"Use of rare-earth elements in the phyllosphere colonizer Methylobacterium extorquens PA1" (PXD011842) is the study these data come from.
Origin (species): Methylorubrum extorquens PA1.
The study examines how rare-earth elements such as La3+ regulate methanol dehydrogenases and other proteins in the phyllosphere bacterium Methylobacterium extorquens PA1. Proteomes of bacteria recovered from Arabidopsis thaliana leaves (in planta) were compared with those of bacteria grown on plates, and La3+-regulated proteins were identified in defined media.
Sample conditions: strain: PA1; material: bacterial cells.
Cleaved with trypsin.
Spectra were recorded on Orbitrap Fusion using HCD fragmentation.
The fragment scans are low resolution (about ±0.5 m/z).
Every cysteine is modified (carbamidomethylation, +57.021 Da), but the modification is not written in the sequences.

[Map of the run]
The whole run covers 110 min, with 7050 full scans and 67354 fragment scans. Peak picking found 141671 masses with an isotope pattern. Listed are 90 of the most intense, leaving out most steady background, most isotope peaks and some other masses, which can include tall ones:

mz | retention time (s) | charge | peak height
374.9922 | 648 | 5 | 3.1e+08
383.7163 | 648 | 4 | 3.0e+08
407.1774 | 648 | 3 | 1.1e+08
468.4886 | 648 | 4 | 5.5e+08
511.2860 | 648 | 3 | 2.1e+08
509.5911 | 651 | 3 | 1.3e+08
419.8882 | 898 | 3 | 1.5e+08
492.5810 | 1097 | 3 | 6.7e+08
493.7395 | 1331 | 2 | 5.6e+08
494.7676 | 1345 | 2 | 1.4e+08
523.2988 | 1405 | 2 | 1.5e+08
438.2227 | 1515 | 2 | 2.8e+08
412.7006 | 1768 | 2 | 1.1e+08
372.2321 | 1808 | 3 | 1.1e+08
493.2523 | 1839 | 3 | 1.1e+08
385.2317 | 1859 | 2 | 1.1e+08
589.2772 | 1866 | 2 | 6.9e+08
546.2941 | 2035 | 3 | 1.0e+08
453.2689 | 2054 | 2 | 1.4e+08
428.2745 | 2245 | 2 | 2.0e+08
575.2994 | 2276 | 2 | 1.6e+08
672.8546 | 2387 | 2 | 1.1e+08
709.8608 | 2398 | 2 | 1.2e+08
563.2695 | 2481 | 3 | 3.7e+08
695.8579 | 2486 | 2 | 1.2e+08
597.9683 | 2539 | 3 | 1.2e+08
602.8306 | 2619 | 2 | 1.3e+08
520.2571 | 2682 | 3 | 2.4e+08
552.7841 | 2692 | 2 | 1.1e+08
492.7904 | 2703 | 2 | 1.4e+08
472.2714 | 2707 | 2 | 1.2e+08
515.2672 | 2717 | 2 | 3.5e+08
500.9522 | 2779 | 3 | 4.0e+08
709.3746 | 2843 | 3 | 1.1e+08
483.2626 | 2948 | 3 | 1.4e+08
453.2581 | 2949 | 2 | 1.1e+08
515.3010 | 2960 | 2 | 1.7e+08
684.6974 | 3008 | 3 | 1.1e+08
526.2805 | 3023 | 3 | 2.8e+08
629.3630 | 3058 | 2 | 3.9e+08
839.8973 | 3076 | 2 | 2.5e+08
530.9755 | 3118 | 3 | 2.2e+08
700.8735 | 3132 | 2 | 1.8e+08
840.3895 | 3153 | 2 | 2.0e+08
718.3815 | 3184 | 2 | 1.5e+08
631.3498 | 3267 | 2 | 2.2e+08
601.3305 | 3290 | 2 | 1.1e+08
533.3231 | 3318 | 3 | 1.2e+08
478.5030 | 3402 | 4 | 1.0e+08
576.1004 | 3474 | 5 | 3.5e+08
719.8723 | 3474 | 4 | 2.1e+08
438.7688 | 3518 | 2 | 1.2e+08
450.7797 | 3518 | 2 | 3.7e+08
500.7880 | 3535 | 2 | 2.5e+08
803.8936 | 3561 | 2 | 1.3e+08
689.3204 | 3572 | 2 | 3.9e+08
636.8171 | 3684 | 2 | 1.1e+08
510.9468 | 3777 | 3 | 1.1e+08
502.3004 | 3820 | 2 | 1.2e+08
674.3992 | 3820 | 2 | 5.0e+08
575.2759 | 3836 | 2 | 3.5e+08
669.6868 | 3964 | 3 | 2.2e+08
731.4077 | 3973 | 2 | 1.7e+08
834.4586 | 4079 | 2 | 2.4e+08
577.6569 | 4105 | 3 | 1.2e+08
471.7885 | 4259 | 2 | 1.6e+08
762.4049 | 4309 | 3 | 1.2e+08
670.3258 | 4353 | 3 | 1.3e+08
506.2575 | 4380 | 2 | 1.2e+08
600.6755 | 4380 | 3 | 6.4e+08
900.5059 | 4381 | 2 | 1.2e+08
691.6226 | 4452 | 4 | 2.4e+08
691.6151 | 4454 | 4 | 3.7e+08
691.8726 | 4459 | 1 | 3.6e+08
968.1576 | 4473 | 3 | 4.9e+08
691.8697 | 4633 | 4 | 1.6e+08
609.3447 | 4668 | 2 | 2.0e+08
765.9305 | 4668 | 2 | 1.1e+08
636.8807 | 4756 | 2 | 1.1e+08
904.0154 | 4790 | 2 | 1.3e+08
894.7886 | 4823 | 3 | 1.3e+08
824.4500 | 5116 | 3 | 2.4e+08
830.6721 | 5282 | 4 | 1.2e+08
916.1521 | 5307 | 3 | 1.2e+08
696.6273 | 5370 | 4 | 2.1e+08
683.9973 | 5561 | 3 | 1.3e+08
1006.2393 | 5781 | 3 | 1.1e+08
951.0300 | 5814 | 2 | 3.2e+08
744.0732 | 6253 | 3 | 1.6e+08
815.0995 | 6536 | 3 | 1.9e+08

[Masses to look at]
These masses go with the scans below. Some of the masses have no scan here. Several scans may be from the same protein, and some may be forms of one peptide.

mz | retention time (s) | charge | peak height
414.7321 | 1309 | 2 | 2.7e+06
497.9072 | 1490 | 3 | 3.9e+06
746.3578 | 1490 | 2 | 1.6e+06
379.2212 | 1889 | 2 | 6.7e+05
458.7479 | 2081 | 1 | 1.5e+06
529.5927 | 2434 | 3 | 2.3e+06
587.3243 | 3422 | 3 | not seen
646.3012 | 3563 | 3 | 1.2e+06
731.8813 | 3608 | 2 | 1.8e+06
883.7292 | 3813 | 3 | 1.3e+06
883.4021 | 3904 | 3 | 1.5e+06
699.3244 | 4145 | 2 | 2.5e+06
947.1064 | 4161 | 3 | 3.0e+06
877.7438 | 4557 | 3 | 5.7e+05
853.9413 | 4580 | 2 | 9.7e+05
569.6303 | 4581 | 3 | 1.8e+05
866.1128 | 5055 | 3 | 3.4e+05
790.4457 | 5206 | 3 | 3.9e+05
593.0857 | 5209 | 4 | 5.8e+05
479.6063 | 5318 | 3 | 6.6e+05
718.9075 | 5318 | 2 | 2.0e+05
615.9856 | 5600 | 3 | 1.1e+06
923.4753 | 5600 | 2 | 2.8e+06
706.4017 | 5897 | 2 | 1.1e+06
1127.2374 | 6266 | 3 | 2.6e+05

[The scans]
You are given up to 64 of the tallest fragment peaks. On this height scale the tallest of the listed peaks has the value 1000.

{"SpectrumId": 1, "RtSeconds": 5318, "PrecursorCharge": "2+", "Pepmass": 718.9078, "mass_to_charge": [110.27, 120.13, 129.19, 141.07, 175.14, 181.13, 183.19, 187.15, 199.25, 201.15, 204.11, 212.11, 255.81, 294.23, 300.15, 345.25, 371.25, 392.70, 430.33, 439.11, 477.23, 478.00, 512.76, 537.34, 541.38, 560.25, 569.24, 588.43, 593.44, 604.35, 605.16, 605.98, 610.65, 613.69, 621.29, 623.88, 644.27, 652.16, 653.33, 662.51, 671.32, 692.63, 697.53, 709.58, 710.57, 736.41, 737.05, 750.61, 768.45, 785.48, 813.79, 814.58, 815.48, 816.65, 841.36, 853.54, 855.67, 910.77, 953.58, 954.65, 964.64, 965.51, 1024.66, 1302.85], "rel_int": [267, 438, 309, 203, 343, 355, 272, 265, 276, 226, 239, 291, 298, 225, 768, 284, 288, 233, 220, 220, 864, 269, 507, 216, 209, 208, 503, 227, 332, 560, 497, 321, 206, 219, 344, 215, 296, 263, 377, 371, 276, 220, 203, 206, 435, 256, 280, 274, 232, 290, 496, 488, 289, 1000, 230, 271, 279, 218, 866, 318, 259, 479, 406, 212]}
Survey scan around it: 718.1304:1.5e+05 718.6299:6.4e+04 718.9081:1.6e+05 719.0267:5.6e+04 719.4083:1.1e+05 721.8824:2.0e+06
Assigned peaks: 175.14 y1, 604.35 y5, 816.65 y7, 953.58 y8, 477.23 y8 2+, 1024.66 y9, 512.76 y9 2+, 569.24 y10 2+, 662.51 y12 2+, 300.15 b3, 621.29 b6, 212.11 b2-NH3, 201.15 a2, 954.65 y8 13C
Plausible peptides:
1) LDALAHVLNALMR (prob. 0.99)
From: histidine kinase (TK0001_3029, A0A2N9AQJ6, Methylorubrum extorquens)

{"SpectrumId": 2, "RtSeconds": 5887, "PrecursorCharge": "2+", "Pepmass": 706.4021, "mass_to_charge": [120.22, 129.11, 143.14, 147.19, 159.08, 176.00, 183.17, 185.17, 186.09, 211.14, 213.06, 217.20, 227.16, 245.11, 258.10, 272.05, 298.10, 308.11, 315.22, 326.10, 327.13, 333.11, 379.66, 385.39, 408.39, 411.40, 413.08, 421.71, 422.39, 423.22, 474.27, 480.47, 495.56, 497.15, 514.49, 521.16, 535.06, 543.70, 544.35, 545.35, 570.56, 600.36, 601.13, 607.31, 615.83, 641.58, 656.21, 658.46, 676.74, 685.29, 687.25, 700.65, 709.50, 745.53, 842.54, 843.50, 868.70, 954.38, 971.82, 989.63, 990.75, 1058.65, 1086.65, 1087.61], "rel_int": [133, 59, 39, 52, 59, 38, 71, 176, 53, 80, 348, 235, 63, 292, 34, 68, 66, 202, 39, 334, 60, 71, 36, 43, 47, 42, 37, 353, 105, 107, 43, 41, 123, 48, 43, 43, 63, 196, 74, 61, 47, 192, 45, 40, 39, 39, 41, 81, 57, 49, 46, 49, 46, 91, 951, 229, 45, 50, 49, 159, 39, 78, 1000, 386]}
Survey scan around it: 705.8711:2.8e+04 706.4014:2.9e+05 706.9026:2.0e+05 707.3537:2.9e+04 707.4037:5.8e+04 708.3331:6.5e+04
Assigned peaks: 333.11 y3, 545.35 y5, 658.46 y6, 745.53 y7, 842.54 y8, 421.71 y8 2+, 989.63 y9, 495.56 y9 2+, 1086.65 y10, 543.70 y10 2+, 600.36 y11 2+, 213.06 b2, 326.10 b3, 423.22 b4, 245.11 y2-NH3, 315.22 y3-H2O, 308.11 b3-H2O, 185.17 a2, 298.10 a3, 120.22 imm F, 843.50 y8 13C, 990.75 y9 13C, 1087.61 y10 13C
Plausible peptides:
1) DPLPFPSLLVASR (prob. 0.99)
From: Serine hydrolase family protein (KEC54_10140, A0A2N9AU16, Methylorubrum extorquens)

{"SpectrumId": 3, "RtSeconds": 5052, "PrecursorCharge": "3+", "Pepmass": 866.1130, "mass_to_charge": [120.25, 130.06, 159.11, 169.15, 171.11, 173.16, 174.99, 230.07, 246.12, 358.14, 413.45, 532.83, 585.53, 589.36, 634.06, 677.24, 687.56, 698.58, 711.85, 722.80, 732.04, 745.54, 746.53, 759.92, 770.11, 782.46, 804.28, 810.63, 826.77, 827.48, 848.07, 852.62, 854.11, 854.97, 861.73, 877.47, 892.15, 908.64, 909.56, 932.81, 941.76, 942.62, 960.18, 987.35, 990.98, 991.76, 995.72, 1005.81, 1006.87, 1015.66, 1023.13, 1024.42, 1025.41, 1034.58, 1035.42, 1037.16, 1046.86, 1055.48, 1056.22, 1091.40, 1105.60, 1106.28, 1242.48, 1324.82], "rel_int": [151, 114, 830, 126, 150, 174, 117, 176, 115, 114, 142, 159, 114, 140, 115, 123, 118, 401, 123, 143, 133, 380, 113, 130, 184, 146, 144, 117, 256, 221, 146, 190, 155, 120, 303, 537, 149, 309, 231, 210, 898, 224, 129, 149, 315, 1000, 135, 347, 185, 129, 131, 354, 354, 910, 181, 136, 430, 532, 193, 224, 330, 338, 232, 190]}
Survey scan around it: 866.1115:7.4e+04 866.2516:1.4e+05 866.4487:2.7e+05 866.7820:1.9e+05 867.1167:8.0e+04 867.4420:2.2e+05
Assigned peaks: 174.99 y1, 745.54 y6, 908.64 y7, 826.77 y14 2+, 941.76 y16 2+, 990.98 y17 2+, 1055.48 y18 2+, 1105.60 y19 2+, 1242.48 y21 2+, 827.48 b7-NH3, 173.16 a2, 159.11 imm W, 746.53 y6 13C, 909.56 y7 13C
Plausible peptides:
1) ISWTQVETGSAITWKYPSCILR (prob. 0.85)
2) none of these (prob. 0.15)
From: Fe-S cluster assembly protein SufB (sufB, A0AAX3WCG5, Methylorubrum extorquens)

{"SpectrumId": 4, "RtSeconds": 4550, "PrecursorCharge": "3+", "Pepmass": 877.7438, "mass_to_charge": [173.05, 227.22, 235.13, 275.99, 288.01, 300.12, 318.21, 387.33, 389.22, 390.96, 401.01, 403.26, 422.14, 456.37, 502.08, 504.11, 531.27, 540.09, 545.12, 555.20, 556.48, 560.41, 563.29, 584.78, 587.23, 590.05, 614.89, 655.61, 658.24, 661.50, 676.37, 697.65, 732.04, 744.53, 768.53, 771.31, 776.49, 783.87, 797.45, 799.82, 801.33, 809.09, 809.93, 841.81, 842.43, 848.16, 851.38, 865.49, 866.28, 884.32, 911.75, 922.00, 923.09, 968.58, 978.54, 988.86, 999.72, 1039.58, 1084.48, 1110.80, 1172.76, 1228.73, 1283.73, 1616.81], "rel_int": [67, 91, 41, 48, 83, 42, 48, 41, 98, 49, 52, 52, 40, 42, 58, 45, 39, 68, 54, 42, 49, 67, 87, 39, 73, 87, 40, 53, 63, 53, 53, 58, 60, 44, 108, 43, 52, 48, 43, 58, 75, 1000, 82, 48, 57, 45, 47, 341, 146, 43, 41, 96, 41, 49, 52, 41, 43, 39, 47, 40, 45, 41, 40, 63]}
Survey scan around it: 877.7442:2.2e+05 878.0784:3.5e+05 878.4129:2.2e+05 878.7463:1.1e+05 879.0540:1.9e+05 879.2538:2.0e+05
Assigned peaks: 560.41 y4, 1084.48 y8, 1228.73 y10, 732.04 y12 2+, 1616.81 y14, 809.09 y14 2+, 865.49 y15 2+, 922.00 y16 2+, 978.54 y17 2+, 1172.76 y20 2+, 173.05 b2, 288.01 b3, 563.29 b5, 676.37 b6
Plausible peptides:
1) TADCDILILPGYAGSEEEHWQAR (prob. 0.99)
From: Serine hydrolase family protein (KEC54_10140, A0A2N9AU16, Methylorubrum extorquens)

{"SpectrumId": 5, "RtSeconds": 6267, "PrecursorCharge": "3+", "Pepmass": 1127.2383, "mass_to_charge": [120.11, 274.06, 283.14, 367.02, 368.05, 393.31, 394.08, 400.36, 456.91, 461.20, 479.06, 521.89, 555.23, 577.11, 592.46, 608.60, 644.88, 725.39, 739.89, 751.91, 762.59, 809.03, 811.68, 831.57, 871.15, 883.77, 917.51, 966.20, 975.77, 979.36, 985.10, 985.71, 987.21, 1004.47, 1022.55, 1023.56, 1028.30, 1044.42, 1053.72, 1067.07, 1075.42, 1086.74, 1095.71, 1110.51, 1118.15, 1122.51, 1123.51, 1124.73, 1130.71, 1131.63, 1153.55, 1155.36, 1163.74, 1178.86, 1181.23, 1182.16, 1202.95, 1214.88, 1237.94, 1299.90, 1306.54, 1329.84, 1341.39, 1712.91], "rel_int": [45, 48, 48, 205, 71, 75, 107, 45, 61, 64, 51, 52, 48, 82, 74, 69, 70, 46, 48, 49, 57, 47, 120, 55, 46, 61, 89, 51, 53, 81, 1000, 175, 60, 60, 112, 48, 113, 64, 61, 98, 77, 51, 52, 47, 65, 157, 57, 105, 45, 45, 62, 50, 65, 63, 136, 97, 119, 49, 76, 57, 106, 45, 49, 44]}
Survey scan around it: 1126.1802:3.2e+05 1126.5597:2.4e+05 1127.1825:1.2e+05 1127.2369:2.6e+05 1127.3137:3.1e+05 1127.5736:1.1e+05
Assigned peaks: nothing assigned
Plausible peptides: unidentified

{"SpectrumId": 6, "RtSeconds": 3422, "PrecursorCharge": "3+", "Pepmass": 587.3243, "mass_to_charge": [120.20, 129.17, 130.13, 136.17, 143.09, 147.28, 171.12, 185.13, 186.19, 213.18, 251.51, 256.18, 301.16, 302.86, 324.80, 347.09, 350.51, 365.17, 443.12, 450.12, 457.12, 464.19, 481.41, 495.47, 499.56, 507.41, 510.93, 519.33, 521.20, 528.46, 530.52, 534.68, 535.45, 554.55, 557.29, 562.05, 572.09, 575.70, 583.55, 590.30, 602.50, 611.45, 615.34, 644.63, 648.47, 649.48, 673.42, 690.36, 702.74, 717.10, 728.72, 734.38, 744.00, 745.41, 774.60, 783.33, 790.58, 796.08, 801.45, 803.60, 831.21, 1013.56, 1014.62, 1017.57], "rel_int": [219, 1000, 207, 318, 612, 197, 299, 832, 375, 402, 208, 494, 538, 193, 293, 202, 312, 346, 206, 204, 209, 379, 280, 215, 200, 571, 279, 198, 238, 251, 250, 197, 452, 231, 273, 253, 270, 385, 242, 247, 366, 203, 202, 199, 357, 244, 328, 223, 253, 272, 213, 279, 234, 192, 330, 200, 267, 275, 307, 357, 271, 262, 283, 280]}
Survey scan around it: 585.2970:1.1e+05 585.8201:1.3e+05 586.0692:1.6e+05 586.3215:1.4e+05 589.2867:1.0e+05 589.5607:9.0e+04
Assigned peaks: 147.28 y1, 690.36 y6, 803.60 y7, 1017.57 y9, 602.50 y10 2+, 717.10 y12 2+, 774.60 y13 2+, 831.21 y14 2+, 554.55 y14 3+, 213.18 b2, 557.29 b5, 728.72 b12 2+, 129.17 y1-H2O, 185.13 a2
Plausible peptides:
1) VLDTKWTLLQEQGTK (prob. 0.95)
From: Keratin, type II cytoskeletal 6B (KRT6B, P04259, Homo sapiens) (or a close relative), a common contaminant

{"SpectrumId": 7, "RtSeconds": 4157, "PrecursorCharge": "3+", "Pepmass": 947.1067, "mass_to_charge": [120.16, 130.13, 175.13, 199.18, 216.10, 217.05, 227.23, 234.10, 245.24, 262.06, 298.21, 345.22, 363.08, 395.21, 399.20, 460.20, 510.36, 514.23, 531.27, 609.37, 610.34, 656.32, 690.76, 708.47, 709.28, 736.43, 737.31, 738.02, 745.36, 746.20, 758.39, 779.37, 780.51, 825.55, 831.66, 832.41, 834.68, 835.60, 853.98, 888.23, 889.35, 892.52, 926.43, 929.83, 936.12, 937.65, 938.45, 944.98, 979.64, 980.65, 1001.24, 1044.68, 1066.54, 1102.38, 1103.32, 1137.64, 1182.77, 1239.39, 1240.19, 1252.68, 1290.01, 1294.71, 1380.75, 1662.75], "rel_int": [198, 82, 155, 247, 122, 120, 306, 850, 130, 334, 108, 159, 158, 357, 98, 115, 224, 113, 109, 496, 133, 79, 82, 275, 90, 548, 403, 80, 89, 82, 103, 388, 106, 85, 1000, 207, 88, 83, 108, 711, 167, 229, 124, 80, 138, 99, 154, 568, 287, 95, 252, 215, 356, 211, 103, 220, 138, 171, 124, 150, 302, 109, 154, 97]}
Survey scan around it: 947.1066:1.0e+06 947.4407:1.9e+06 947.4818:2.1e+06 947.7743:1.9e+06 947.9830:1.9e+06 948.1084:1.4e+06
Assigned peaks: 234.10 y2, 736.43 y6, 745.36 y13 2+, 831.66 y15 2+, 888.23 y16 2+, 1001.24 y18 2+, 1044.68 y19 2+, 1102.38 y20 2+, 1290.01 y23 2+, 262.06 b2, 1182.77 b21 2+, 130.13 y1-NH3, 216.10 y2-H2O, 460.20 b4-NH3, 1294.71 b23-H2O 2+, 345.22 b3-H2O or y3-H2O, 363.08 y3 or b3, 1239.39 y22 2+ or b22 2+, 120.16 imm F
Plausible peptides:
1) NFTNCDSLLIGDQCGAHTVPYIESK (prob. 0.99)
From: Fe-S cluster assembly protein SufB (sufB, A0AAX3WCG5, Methylorubrum extorquens)

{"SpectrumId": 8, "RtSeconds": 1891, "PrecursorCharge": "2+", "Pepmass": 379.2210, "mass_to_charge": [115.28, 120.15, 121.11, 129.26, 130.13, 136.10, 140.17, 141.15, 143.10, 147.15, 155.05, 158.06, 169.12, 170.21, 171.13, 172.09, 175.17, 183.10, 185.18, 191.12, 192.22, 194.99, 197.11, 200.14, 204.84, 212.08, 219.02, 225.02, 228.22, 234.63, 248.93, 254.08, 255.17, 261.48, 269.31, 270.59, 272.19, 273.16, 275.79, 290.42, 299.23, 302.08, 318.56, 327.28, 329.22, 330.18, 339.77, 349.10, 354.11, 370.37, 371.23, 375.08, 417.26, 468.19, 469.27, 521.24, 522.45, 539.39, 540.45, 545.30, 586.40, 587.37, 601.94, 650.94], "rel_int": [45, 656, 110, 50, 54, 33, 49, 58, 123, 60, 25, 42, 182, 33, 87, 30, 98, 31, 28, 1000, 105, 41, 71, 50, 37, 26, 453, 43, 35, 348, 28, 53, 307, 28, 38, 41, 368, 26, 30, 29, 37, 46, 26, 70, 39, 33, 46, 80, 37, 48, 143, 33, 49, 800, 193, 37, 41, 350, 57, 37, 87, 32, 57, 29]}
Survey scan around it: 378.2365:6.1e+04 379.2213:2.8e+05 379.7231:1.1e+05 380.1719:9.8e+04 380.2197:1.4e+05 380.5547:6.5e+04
Assigned peaks: 175.17 y1, 272.19 y2, 371.23 y3, 468.19 y4, 234.63 y4 2+, 539.39 y5, 219.02 b2, 191.12 a2, 120.15 imm F, 469.27 y4 13C, 540.45 y5 13C
Plausible peptides:
1) AFAPVPR (prob. 0.98)
From: Serine hydrolase family protein (KEC54_10140, A0A2N9AU16, Methylorubrum extorquens)

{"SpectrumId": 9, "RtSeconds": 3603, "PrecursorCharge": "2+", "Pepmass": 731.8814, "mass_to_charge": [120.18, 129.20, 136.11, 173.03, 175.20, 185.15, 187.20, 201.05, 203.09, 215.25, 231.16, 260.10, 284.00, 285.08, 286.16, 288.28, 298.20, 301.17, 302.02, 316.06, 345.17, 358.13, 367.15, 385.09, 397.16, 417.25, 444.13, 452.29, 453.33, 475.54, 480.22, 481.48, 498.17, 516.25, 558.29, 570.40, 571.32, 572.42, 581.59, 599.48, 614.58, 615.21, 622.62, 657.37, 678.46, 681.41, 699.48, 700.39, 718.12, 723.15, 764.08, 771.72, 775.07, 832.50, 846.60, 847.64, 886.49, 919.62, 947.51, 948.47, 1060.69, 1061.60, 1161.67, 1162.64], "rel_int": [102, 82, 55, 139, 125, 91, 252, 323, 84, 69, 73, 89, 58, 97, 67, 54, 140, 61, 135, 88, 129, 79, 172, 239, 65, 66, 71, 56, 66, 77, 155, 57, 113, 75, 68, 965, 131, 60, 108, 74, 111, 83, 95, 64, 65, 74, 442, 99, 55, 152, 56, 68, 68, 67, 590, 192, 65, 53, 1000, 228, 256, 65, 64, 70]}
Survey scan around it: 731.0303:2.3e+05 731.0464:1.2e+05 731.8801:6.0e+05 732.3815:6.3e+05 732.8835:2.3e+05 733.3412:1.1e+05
Assigned peaks: 175.20 y1, 288.28 y2, 345.17 y3, 570.40 y5, 699.48 y6, 846.60 y7, 947.51 y8, 1060.69 y9, 1161.67 y10, 581.59 y10 2+, 201.05 b2, 302.02 b3, 516.25 b5, 681.41 y6-H2O, 385.09 b4-H2O, 498.17 b5-H2O, 599.48 b6-H2O, 173.03 a2, 723.15 parent-H2O 2+, 120.18 imm F, 571.32 y5 13C, 700.39 y6 13C, 847.64 y7 13C, 948.47 y8 13C, 1061.60 y9 13C
Plausible peptides:
1) AETTLTFEPQGLR (prob. 0.99)
From: histidine kinase (TK0001_3029, A0A2N9AQJ6, Methylorubrum extorquens)

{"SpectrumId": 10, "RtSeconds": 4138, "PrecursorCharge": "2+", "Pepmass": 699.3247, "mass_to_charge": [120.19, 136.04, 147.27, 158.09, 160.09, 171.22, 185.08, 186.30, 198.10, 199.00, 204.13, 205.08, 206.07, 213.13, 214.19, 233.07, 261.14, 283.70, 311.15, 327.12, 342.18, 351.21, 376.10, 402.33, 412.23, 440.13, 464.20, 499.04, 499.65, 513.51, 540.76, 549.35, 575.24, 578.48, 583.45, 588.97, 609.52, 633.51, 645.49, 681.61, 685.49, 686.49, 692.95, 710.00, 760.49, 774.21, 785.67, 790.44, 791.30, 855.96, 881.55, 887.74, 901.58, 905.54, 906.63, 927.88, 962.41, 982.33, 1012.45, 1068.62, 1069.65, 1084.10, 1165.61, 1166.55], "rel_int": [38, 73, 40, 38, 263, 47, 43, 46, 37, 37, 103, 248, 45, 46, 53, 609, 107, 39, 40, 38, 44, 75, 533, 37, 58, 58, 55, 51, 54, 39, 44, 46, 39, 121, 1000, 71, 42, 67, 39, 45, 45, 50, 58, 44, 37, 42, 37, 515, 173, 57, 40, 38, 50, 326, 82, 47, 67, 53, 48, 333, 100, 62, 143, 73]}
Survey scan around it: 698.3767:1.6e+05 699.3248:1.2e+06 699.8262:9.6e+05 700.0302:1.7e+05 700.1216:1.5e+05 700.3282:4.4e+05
Assigned peaks: 147.27 y1, 204.13 y2, 351.21 y3, 464.20 y4, 578.48 y5, 790.44 y7, 905.54 y8, 1068.62 y9, 1165.61 y10, 583.45 y10 2+, 233.07 b2, 205.08 a2, 120.19 imm F, 136.04 imm Y, 791.30 y7 13C, 906.63 y8 13C, 1069.65 y9 13C
Plausible peptides:
1) MTPYDPDNIFGK (prob. 0.99)
From: HIT family protein (BK022_20200, A0A1S1P5V0, Methylorubrum extorquens)

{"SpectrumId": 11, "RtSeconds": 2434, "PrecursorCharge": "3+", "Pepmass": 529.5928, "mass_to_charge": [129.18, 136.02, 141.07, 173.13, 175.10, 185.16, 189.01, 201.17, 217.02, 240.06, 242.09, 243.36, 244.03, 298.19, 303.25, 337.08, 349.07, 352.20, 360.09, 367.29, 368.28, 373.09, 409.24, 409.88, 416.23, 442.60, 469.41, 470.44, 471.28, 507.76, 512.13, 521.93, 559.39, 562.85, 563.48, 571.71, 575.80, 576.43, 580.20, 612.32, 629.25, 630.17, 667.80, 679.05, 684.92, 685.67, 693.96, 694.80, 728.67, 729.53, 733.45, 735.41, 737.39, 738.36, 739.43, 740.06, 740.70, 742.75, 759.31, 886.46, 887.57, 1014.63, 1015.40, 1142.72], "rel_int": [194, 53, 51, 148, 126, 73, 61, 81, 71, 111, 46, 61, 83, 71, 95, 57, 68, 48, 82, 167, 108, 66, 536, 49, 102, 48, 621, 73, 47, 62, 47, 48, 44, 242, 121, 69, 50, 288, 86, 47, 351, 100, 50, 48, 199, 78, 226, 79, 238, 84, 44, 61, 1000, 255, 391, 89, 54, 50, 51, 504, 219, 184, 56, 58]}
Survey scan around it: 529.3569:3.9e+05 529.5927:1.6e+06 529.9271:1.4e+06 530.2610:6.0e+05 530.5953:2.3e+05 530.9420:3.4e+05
Assigned peaks: 175.10 y1, 303.25 y2, 416.23 y3, 576.43 y4, 739.43 y5, 886.46 y6, 1014.63 y7, 507.76 y7 2+, 1142.72 y8, 629.25 y9 2+, 693.96 y10 2+, 737.39 y11 2+, 201.17 b2, 559.39 y4-NH3, 684.92 y10-H2O 2+, 173.13 a2, 136.02 imm Y, 887.57 y6 13C
Plausible peptides:
1) ISEDQKFYCLQR (prob. 0.99)
From: Fe-S cluster assembly protein SufB (sufB, A0AAX3WCG5, Methylorubrum extorquens)

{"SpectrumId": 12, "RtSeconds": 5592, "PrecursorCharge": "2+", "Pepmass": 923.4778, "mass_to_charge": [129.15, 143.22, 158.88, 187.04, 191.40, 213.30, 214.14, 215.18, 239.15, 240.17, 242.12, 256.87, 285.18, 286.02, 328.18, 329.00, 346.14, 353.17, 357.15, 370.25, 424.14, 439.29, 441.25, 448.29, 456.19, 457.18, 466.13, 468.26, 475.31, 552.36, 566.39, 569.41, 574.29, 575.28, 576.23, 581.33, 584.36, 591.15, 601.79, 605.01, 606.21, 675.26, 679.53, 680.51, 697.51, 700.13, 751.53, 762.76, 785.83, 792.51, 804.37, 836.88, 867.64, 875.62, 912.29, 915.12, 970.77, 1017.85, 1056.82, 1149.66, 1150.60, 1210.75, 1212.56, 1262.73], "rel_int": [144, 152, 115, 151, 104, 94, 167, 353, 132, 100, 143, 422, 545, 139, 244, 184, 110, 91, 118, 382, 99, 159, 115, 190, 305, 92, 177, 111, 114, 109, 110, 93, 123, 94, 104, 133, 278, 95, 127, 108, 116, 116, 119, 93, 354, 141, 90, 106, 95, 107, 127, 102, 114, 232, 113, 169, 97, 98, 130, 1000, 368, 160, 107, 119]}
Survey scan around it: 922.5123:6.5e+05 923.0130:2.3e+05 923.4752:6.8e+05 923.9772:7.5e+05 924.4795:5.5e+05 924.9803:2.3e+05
Assigned peaks: 346.14 y3, 475.31 y4, 574.29 y5, 792.51 y7, 1149.66 y10, 1262.73 y11, 215.18 b2, 328.18 b3, 456.19 b4, 584.36 b5, 697.51 b6, 129.15 y1-H2O, 439.29 b4-NH3, 566.39 b5-H2O, 679.53 b6-H2O, 187.04 a2, 457.18 b4 13C, 1150.60 y10 13C
Plausible peptides:
1) DVLQQLPMEFAVEAQK (prob. 0.99)
From: Fe-S cluster assembly protein SufB (sufB, A0AAX3WCG5, Methylorubrum extorquens)

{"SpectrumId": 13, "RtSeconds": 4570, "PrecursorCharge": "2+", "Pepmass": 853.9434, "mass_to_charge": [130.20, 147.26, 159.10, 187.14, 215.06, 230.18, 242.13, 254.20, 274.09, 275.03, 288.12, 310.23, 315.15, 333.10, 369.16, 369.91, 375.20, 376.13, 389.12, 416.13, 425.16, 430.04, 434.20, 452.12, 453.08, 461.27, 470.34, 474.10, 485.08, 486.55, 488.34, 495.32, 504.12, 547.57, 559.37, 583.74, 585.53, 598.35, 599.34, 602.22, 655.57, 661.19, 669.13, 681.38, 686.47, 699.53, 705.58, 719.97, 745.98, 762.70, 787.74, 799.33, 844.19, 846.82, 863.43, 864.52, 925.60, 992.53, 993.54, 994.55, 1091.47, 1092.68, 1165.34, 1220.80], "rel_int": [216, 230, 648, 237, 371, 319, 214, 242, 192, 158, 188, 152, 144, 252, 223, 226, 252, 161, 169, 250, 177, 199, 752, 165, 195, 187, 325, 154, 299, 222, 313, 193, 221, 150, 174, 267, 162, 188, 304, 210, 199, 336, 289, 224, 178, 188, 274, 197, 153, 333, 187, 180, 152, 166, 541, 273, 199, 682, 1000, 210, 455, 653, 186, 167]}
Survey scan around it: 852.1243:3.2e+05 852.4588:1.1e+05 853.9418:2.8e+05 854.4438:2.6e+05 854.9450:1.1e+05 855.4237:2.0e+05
Assigned peaks: 147.26 y1, 333.10 y2, 434.20 y3, 547.57 y4, 705.58 y6, 762.70 y7, 863.43 y8, 992.53 y9, 1091.47 y10, 661.19 y12 2+, 488.34 b4, 130.20 y1-NH3, 315.15 y2-H2O, 369.16 b3-H2O, 470.34 b4-H2O, 598.35 b5-H2O, 599.34 b5-NH3, 159.10 imm W, 864.52 y8 13C
Plausible peptides:
1) ISWTQVETGSAITWK (prob. 0.99)
From: Fe-S cluster assembly protein SufB (sufB, A0AAX3WCG5, Methylorubrum extorquens)

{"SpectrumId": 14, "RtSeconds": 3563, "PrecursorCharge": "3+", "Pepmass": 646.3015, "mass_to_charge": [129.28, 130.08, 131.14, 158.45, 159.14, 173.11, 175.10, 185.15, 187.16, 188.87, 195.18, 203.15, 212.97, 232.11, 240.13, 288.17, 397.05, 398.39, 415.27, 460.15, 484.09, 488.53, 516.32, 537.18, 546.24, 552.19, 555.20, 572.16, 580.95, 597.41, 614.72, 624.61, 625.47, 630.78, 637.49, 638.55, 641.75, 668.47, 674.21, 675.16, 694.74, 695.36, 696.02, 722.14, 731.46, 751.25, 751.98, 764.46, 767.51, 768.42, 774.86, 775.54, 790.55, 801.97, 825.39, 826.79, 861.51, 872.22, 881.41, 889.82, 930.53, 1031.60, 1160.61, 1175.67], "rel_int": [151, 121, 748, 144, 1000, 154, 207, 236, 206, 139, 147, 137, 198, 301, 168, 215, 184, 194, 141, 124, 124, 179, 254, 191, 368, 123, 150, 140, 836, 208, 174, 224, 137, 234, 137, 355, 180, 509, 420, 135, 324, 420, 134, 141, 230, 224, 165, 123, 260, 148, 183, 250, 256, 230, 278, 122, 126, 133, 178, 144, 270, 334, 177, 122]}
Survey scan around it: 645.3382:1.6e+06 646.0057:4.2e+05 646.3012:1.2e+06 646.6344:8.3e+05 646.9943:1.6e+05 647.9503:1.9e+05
Assigned peaks: 175.10 y1, 232.11 y2, 597.41 y5, 668.47 y6, 767.51 y7, 930.53 y8, 1031.60 y9, 516.32 y9 2+, 1160.61 y10, 580.95 y10 2+, 674.21 y12 2+, 731.46 y13 2+, 774.86 y14 2+, 825.39 y15 2+, 889.82 y16 2+, 159.14 b2, 288.17 b3, 131.14 a2, 768.42 y7 13C
Plausible peptides:
1) SAETSDSVETYVAHLDGR (prob. 0.99)
From: histidine kinase (TK0001_3029, A0A2N9AQJ6, Methylorubrum extorquens)

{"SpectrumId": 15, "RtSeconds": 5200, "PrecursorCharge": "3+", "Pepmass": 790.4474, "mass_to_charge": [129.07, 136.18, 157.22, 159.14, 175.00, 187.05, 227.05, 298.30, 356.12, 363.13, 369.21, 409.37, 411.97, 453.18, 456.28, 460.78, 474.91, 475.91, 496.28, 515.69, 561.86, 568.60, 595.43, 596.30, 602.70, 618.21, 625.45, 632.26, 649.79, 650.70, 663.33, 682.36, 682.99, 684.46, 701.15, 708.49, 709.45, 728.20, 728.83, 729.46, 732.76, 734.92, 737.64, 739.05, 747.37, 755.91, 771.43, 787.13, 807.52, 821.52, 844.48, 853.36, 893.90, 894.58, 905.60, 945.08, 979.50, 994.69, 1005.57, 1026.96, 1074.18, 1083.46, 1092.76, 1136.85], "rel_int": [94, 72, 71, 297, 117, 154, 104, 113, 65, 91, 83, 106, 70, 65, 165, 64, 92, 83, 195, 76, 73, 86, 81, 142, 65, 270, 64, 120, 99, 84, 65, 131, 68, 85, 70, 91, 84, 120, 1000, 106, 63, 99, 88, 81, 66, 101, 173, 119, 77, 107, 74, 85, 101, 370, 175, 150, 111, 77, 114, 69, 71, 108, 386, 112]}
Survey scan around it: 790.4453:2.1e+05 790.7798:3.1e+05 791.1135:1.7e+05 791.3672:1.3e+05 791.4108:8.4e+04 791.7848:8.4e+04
Assigned peaks: 175.00 y1, 496.28 y4, 595.43 y5, 298.30 y5 2+, 708.49 y6, 821.52 y7, 618.21 y11 2+, 787.13 y14 2+, 893.90 y16 2+, 979.50 y18 2+, 728.83 y20 3+, 187.05 b2, 684.46 b7, 453.18 b5-NH3, 159.14 a2
Plausible peptides:
1) SVPEGITLHSLVADELLVHLAR (prob. 0.99)
From: histidine kinase (TK0001_3029, A0A2N9AQJ6, Methylorubrum extorquens)

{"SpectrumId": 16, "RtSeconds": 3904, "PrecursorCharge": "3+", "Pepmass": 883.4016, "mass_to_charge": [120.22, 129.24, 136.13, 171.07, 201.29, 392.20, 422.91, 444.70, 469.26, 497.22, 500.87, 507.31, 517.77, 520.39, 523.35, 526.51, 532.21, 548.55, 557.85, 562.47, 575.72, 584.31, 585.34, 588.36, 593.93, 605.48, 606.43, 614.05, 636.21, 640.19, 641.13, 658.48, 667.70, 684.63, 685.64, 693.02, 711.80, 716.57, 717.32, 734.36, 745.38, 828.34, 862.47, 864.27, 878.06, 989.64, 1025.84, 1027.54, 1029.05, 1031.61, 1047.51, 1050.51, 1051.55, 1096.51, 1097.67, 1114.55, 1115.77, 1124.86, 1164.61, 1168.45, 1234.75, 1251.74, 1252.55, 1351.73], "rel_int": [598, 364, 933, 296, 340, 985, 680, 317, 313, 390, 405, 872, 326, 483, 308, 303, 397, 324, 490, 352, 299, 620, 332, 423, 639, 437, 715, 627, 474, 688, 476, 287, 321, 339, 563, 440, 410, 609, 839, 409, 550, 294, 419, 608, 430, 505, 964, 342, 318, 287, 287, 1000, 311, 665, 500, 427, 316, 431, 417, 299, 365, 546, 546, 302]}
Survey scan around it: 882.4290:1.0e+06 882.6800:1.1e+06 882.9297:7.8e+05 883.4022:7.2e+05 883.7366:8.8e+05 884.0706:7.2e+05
Assigned peaks: 392.20 y4, 507.31 y5, 606.43 y6, 734.36 y7, 862.47 y8, 1050.51 y10, 1164.61 y11, 711.80 y14 2+, 588.36 b6, 717.32 b7, 1027.54 b9, 1114.55 b10, 557.85 b10 2+, 828.34 b16 2+, 1096.51 b10-H2O, 1251.74 b24 2+ or y12, 120.22 imm F, 136.13 imm Y, 1051.55 y10 13C, 1097.67 b10-H2O 13C
Plausible peptides:
1) GDDSRGEFYSIAVSNGMQQVDSGTK (prob. 0.99)
From: Fe-S cluster assembly protein SufB (sufB, A0AAX3WCG5, Methylorubrum extorquens)

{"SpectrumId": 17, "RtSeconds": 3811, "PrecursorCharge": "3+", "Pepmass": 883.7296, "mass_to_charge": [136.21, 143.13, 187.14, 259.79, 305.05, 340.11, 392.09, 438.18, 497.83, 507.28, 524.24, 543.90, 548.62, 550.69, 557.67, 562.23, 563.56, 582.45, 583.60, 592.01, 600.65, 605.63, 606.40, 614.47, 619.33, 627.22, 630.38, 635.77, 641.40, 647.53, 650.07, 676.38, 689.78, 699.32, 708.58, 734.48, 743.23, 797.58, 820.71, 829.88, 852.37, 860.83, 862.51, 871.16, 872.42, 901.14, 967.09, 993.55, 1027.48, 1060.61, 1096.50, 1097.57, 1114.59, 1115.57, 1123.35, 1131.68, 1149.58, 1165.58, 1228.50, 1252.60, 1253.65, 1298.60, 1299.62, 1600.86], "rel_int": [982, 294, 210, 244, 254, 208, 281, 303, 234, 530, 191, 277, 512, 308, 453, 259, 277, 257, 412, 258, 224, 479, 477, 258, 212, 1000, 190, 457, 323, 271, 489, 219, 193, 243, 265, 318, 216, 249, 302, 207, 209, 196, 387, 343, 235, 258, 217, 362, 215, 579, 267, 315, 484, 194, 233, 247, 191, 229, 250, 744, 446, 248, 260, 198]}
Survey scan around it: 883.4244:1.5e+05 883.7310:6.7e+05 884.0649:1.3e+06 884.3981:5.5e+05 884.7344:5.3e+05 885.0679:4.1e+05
Relative to scan 16, the neutral mass is about 0.98 Da heavier. Shared peaks include that scan's b9, b10, b10 2+, y5, y6, y7 and y8.
Assigned peaks: 507.28 y5, 606.40 y6, 734.48 y7, 862.51 y8, 993.55 y9, 1165.58 y11, 583.60 y11 2+, 1252.60 y12, 627.22 y12 2+, 676.38 y13 2+, 967.09 y18 2+, 1027.48 b9, 1114.59 b10, 557.67 b10 2+, 614.47 b11 2+, 1298.60 b12, 650.07 b12 2+, 743.23 b14 2+, 1096.50 b10-H2O, 699.32 b7-H2O or b13 2+, 136.21 imm Y, 1115.57 b10 13C, 1253.65 y12 13C
Plausible peptides:
1) GDDSRGEFYSIAVSN(+0.98)GMQQVDSGTK (prob. 0.90)
From: Fe-S cluster assembly protein SufB (sufB, A0AAX3WCG5, Methylorubrum extorquens)

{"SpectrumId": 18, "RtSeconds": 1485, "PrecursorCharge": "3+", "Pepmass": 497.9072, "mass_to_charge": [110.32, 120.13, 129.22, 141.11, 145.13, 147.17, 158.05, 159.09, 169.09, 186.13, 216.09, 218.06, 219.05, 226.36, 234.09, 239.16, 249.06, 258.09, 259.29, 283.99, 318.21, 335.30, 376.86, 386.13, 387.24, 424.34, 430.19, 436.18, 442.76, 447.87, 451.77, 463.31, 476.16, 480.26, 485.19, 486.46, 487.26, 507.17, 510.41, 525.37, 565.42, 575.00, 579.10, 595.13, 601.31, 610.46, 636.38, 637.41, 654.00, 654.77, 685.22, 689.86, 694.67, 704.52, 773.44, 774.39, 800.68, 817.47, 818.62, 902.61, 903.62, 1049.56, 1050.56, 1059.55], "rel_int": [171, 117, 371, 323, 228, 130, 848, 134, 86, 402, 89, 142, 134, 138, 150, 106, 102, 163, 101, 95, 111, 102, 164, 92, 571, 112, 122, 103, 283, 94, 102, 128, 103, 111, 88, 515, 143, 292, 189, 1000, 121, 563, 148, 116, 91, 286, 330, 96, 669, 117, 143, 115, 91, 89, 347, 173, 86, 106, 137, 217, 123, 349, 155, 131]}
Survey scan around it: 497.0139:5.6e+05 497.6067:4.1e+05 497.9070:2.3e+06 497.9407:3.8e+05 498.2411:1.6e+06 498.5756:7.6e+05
Assigned peaks: 147.17 y1, 234.09 y2, 335.30 y3, 436.18 y4, 507.17 y5, 636.38 y6, 773.44 y7, 387.24 y7 2+, 902.61 y8, 451.77 y8 2+, 1049.56 y9, 525.37 y9 2+, 575.00 y10 2+, 610.46 y11 2+, 654.00 y12 2+, 186.13 b2, 129.22 y1-H2O, 216.09 y2-H2O, 318.21 y3-NH3, 169.09 b2-NH3, 158.05 a2, 110.32 imm H, 120.13 imm F, 637.41 y6 13C, 774.39 y7 13C, 903.62 y8 13C, 1050.56 y9 13C
Plausible peptides:
1) NASAVFEHEATTSK (prob. 0.99)
From: Fe-S cluster assembly protein SufB (sufB, A0AAX3WCG5, Methylorubrum extorquens)

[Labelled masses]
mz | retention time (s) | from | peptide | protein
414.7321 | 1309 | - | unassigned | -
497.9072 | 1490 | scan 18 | NASAVFEHEATTSK | sufB
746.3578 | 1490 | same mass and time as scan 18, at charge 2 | NASAVFEHEATTSK | sufB
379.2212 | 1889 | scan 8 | AFAPVPR | Serine hydrolase family protein (A0A2N9AU16)
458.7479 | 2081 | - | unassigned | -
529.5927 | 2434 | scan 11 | ISEDQKFYCLQR | sufB
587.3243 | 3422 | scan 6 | VLDTKWTLLQEQGTK | KRT6B of Homo sapiens (or a close relative), a contaminant
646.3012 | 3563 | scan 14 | SAETSDSVETYVAHLDGR | histidine kinase (A0A2N9AQJ6)
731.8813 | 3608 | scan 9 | AETTLTFEPQGLR | histidine kinase (A0A2N9AQJ6)
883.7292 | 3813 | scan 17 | GDDSRGEFYSIAVSN(+0.98)GMQQVDSGTK | sufB
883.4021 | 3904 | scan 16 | GDDSRGEFYSIAVSNGMQQVDSGTK | sufB
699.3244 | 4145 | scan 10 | MTPYDPDNIFGK | HIT family protein (A0A1S1P5V0)
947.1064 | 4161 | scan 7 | NFTNCDSLLIGDQCGAHTVPYIESK | sufB
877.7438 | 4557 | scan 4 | TADCDILILPGYAGSEEEHWQAR | Serine hydrolase family protein (A0A2N9AU16)
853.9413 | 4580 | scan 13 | ISWTQVETGSAITWK | sufB
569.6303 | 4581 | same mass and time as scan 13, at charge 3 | ISWTQVETGSAITWK | sufB
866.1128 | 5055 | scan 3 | ISWTQVETGSAITWKYPSCILR | sufB
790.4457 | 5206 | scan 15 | SVPEGITLHSLVADELLVHLAR | histidine kinase (A0A2N9AQJ6)
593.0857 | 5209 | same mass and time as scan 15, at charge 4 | SVPEGITLHSLVADELLVHLAR | histidine kinase (A0A2N9AQJ6)
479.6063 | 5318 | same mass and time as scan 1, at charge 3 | LDALAHVLNALMR | histidine kinase (A0A2N9AQJ6)
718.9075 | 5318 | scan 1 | LDALAHVLNALMR | histidine kinase (A0A2N9AQJ6)
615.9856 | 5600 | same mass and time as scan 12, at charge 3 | DVLQQLPMEFAVEAQK | sufB
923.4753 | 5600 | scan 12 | DVLQQLPMEFAVEAQK | sufB
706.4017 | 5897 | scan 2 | DPLPFPSLLVASR | Serine hydrolase family protein (A0A2N9AU16)
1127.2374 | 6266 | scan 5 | unassigned | -

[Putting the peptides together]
- Scans 1, 9, 14 and 15: 4 peptides of histidine kinase (TK0001_3029, A0A2N9AQJ6, Methylorubrum extorquens). These scans cover residues 51-103 and 204-216 of its 234 residues.
- Scans 2, 4 and 8: 3 peptides of Serine hydrolase family protein (KEC54_10140, A0A2N9AU16, Methylorubrum extorquens). These scans cover residues 3-25 and 111-130 of its 183 residues.
- Scans 3, 7, 11, 12, 13, 16, 17 and 18: 7 peptides of Fe-S cluster assembly protein SufB (sufB, A0AAX3WCG5, Methylorubrum extorquens). These scans cover residues 308-354, 395-445 and 463-478 of its 489 residues.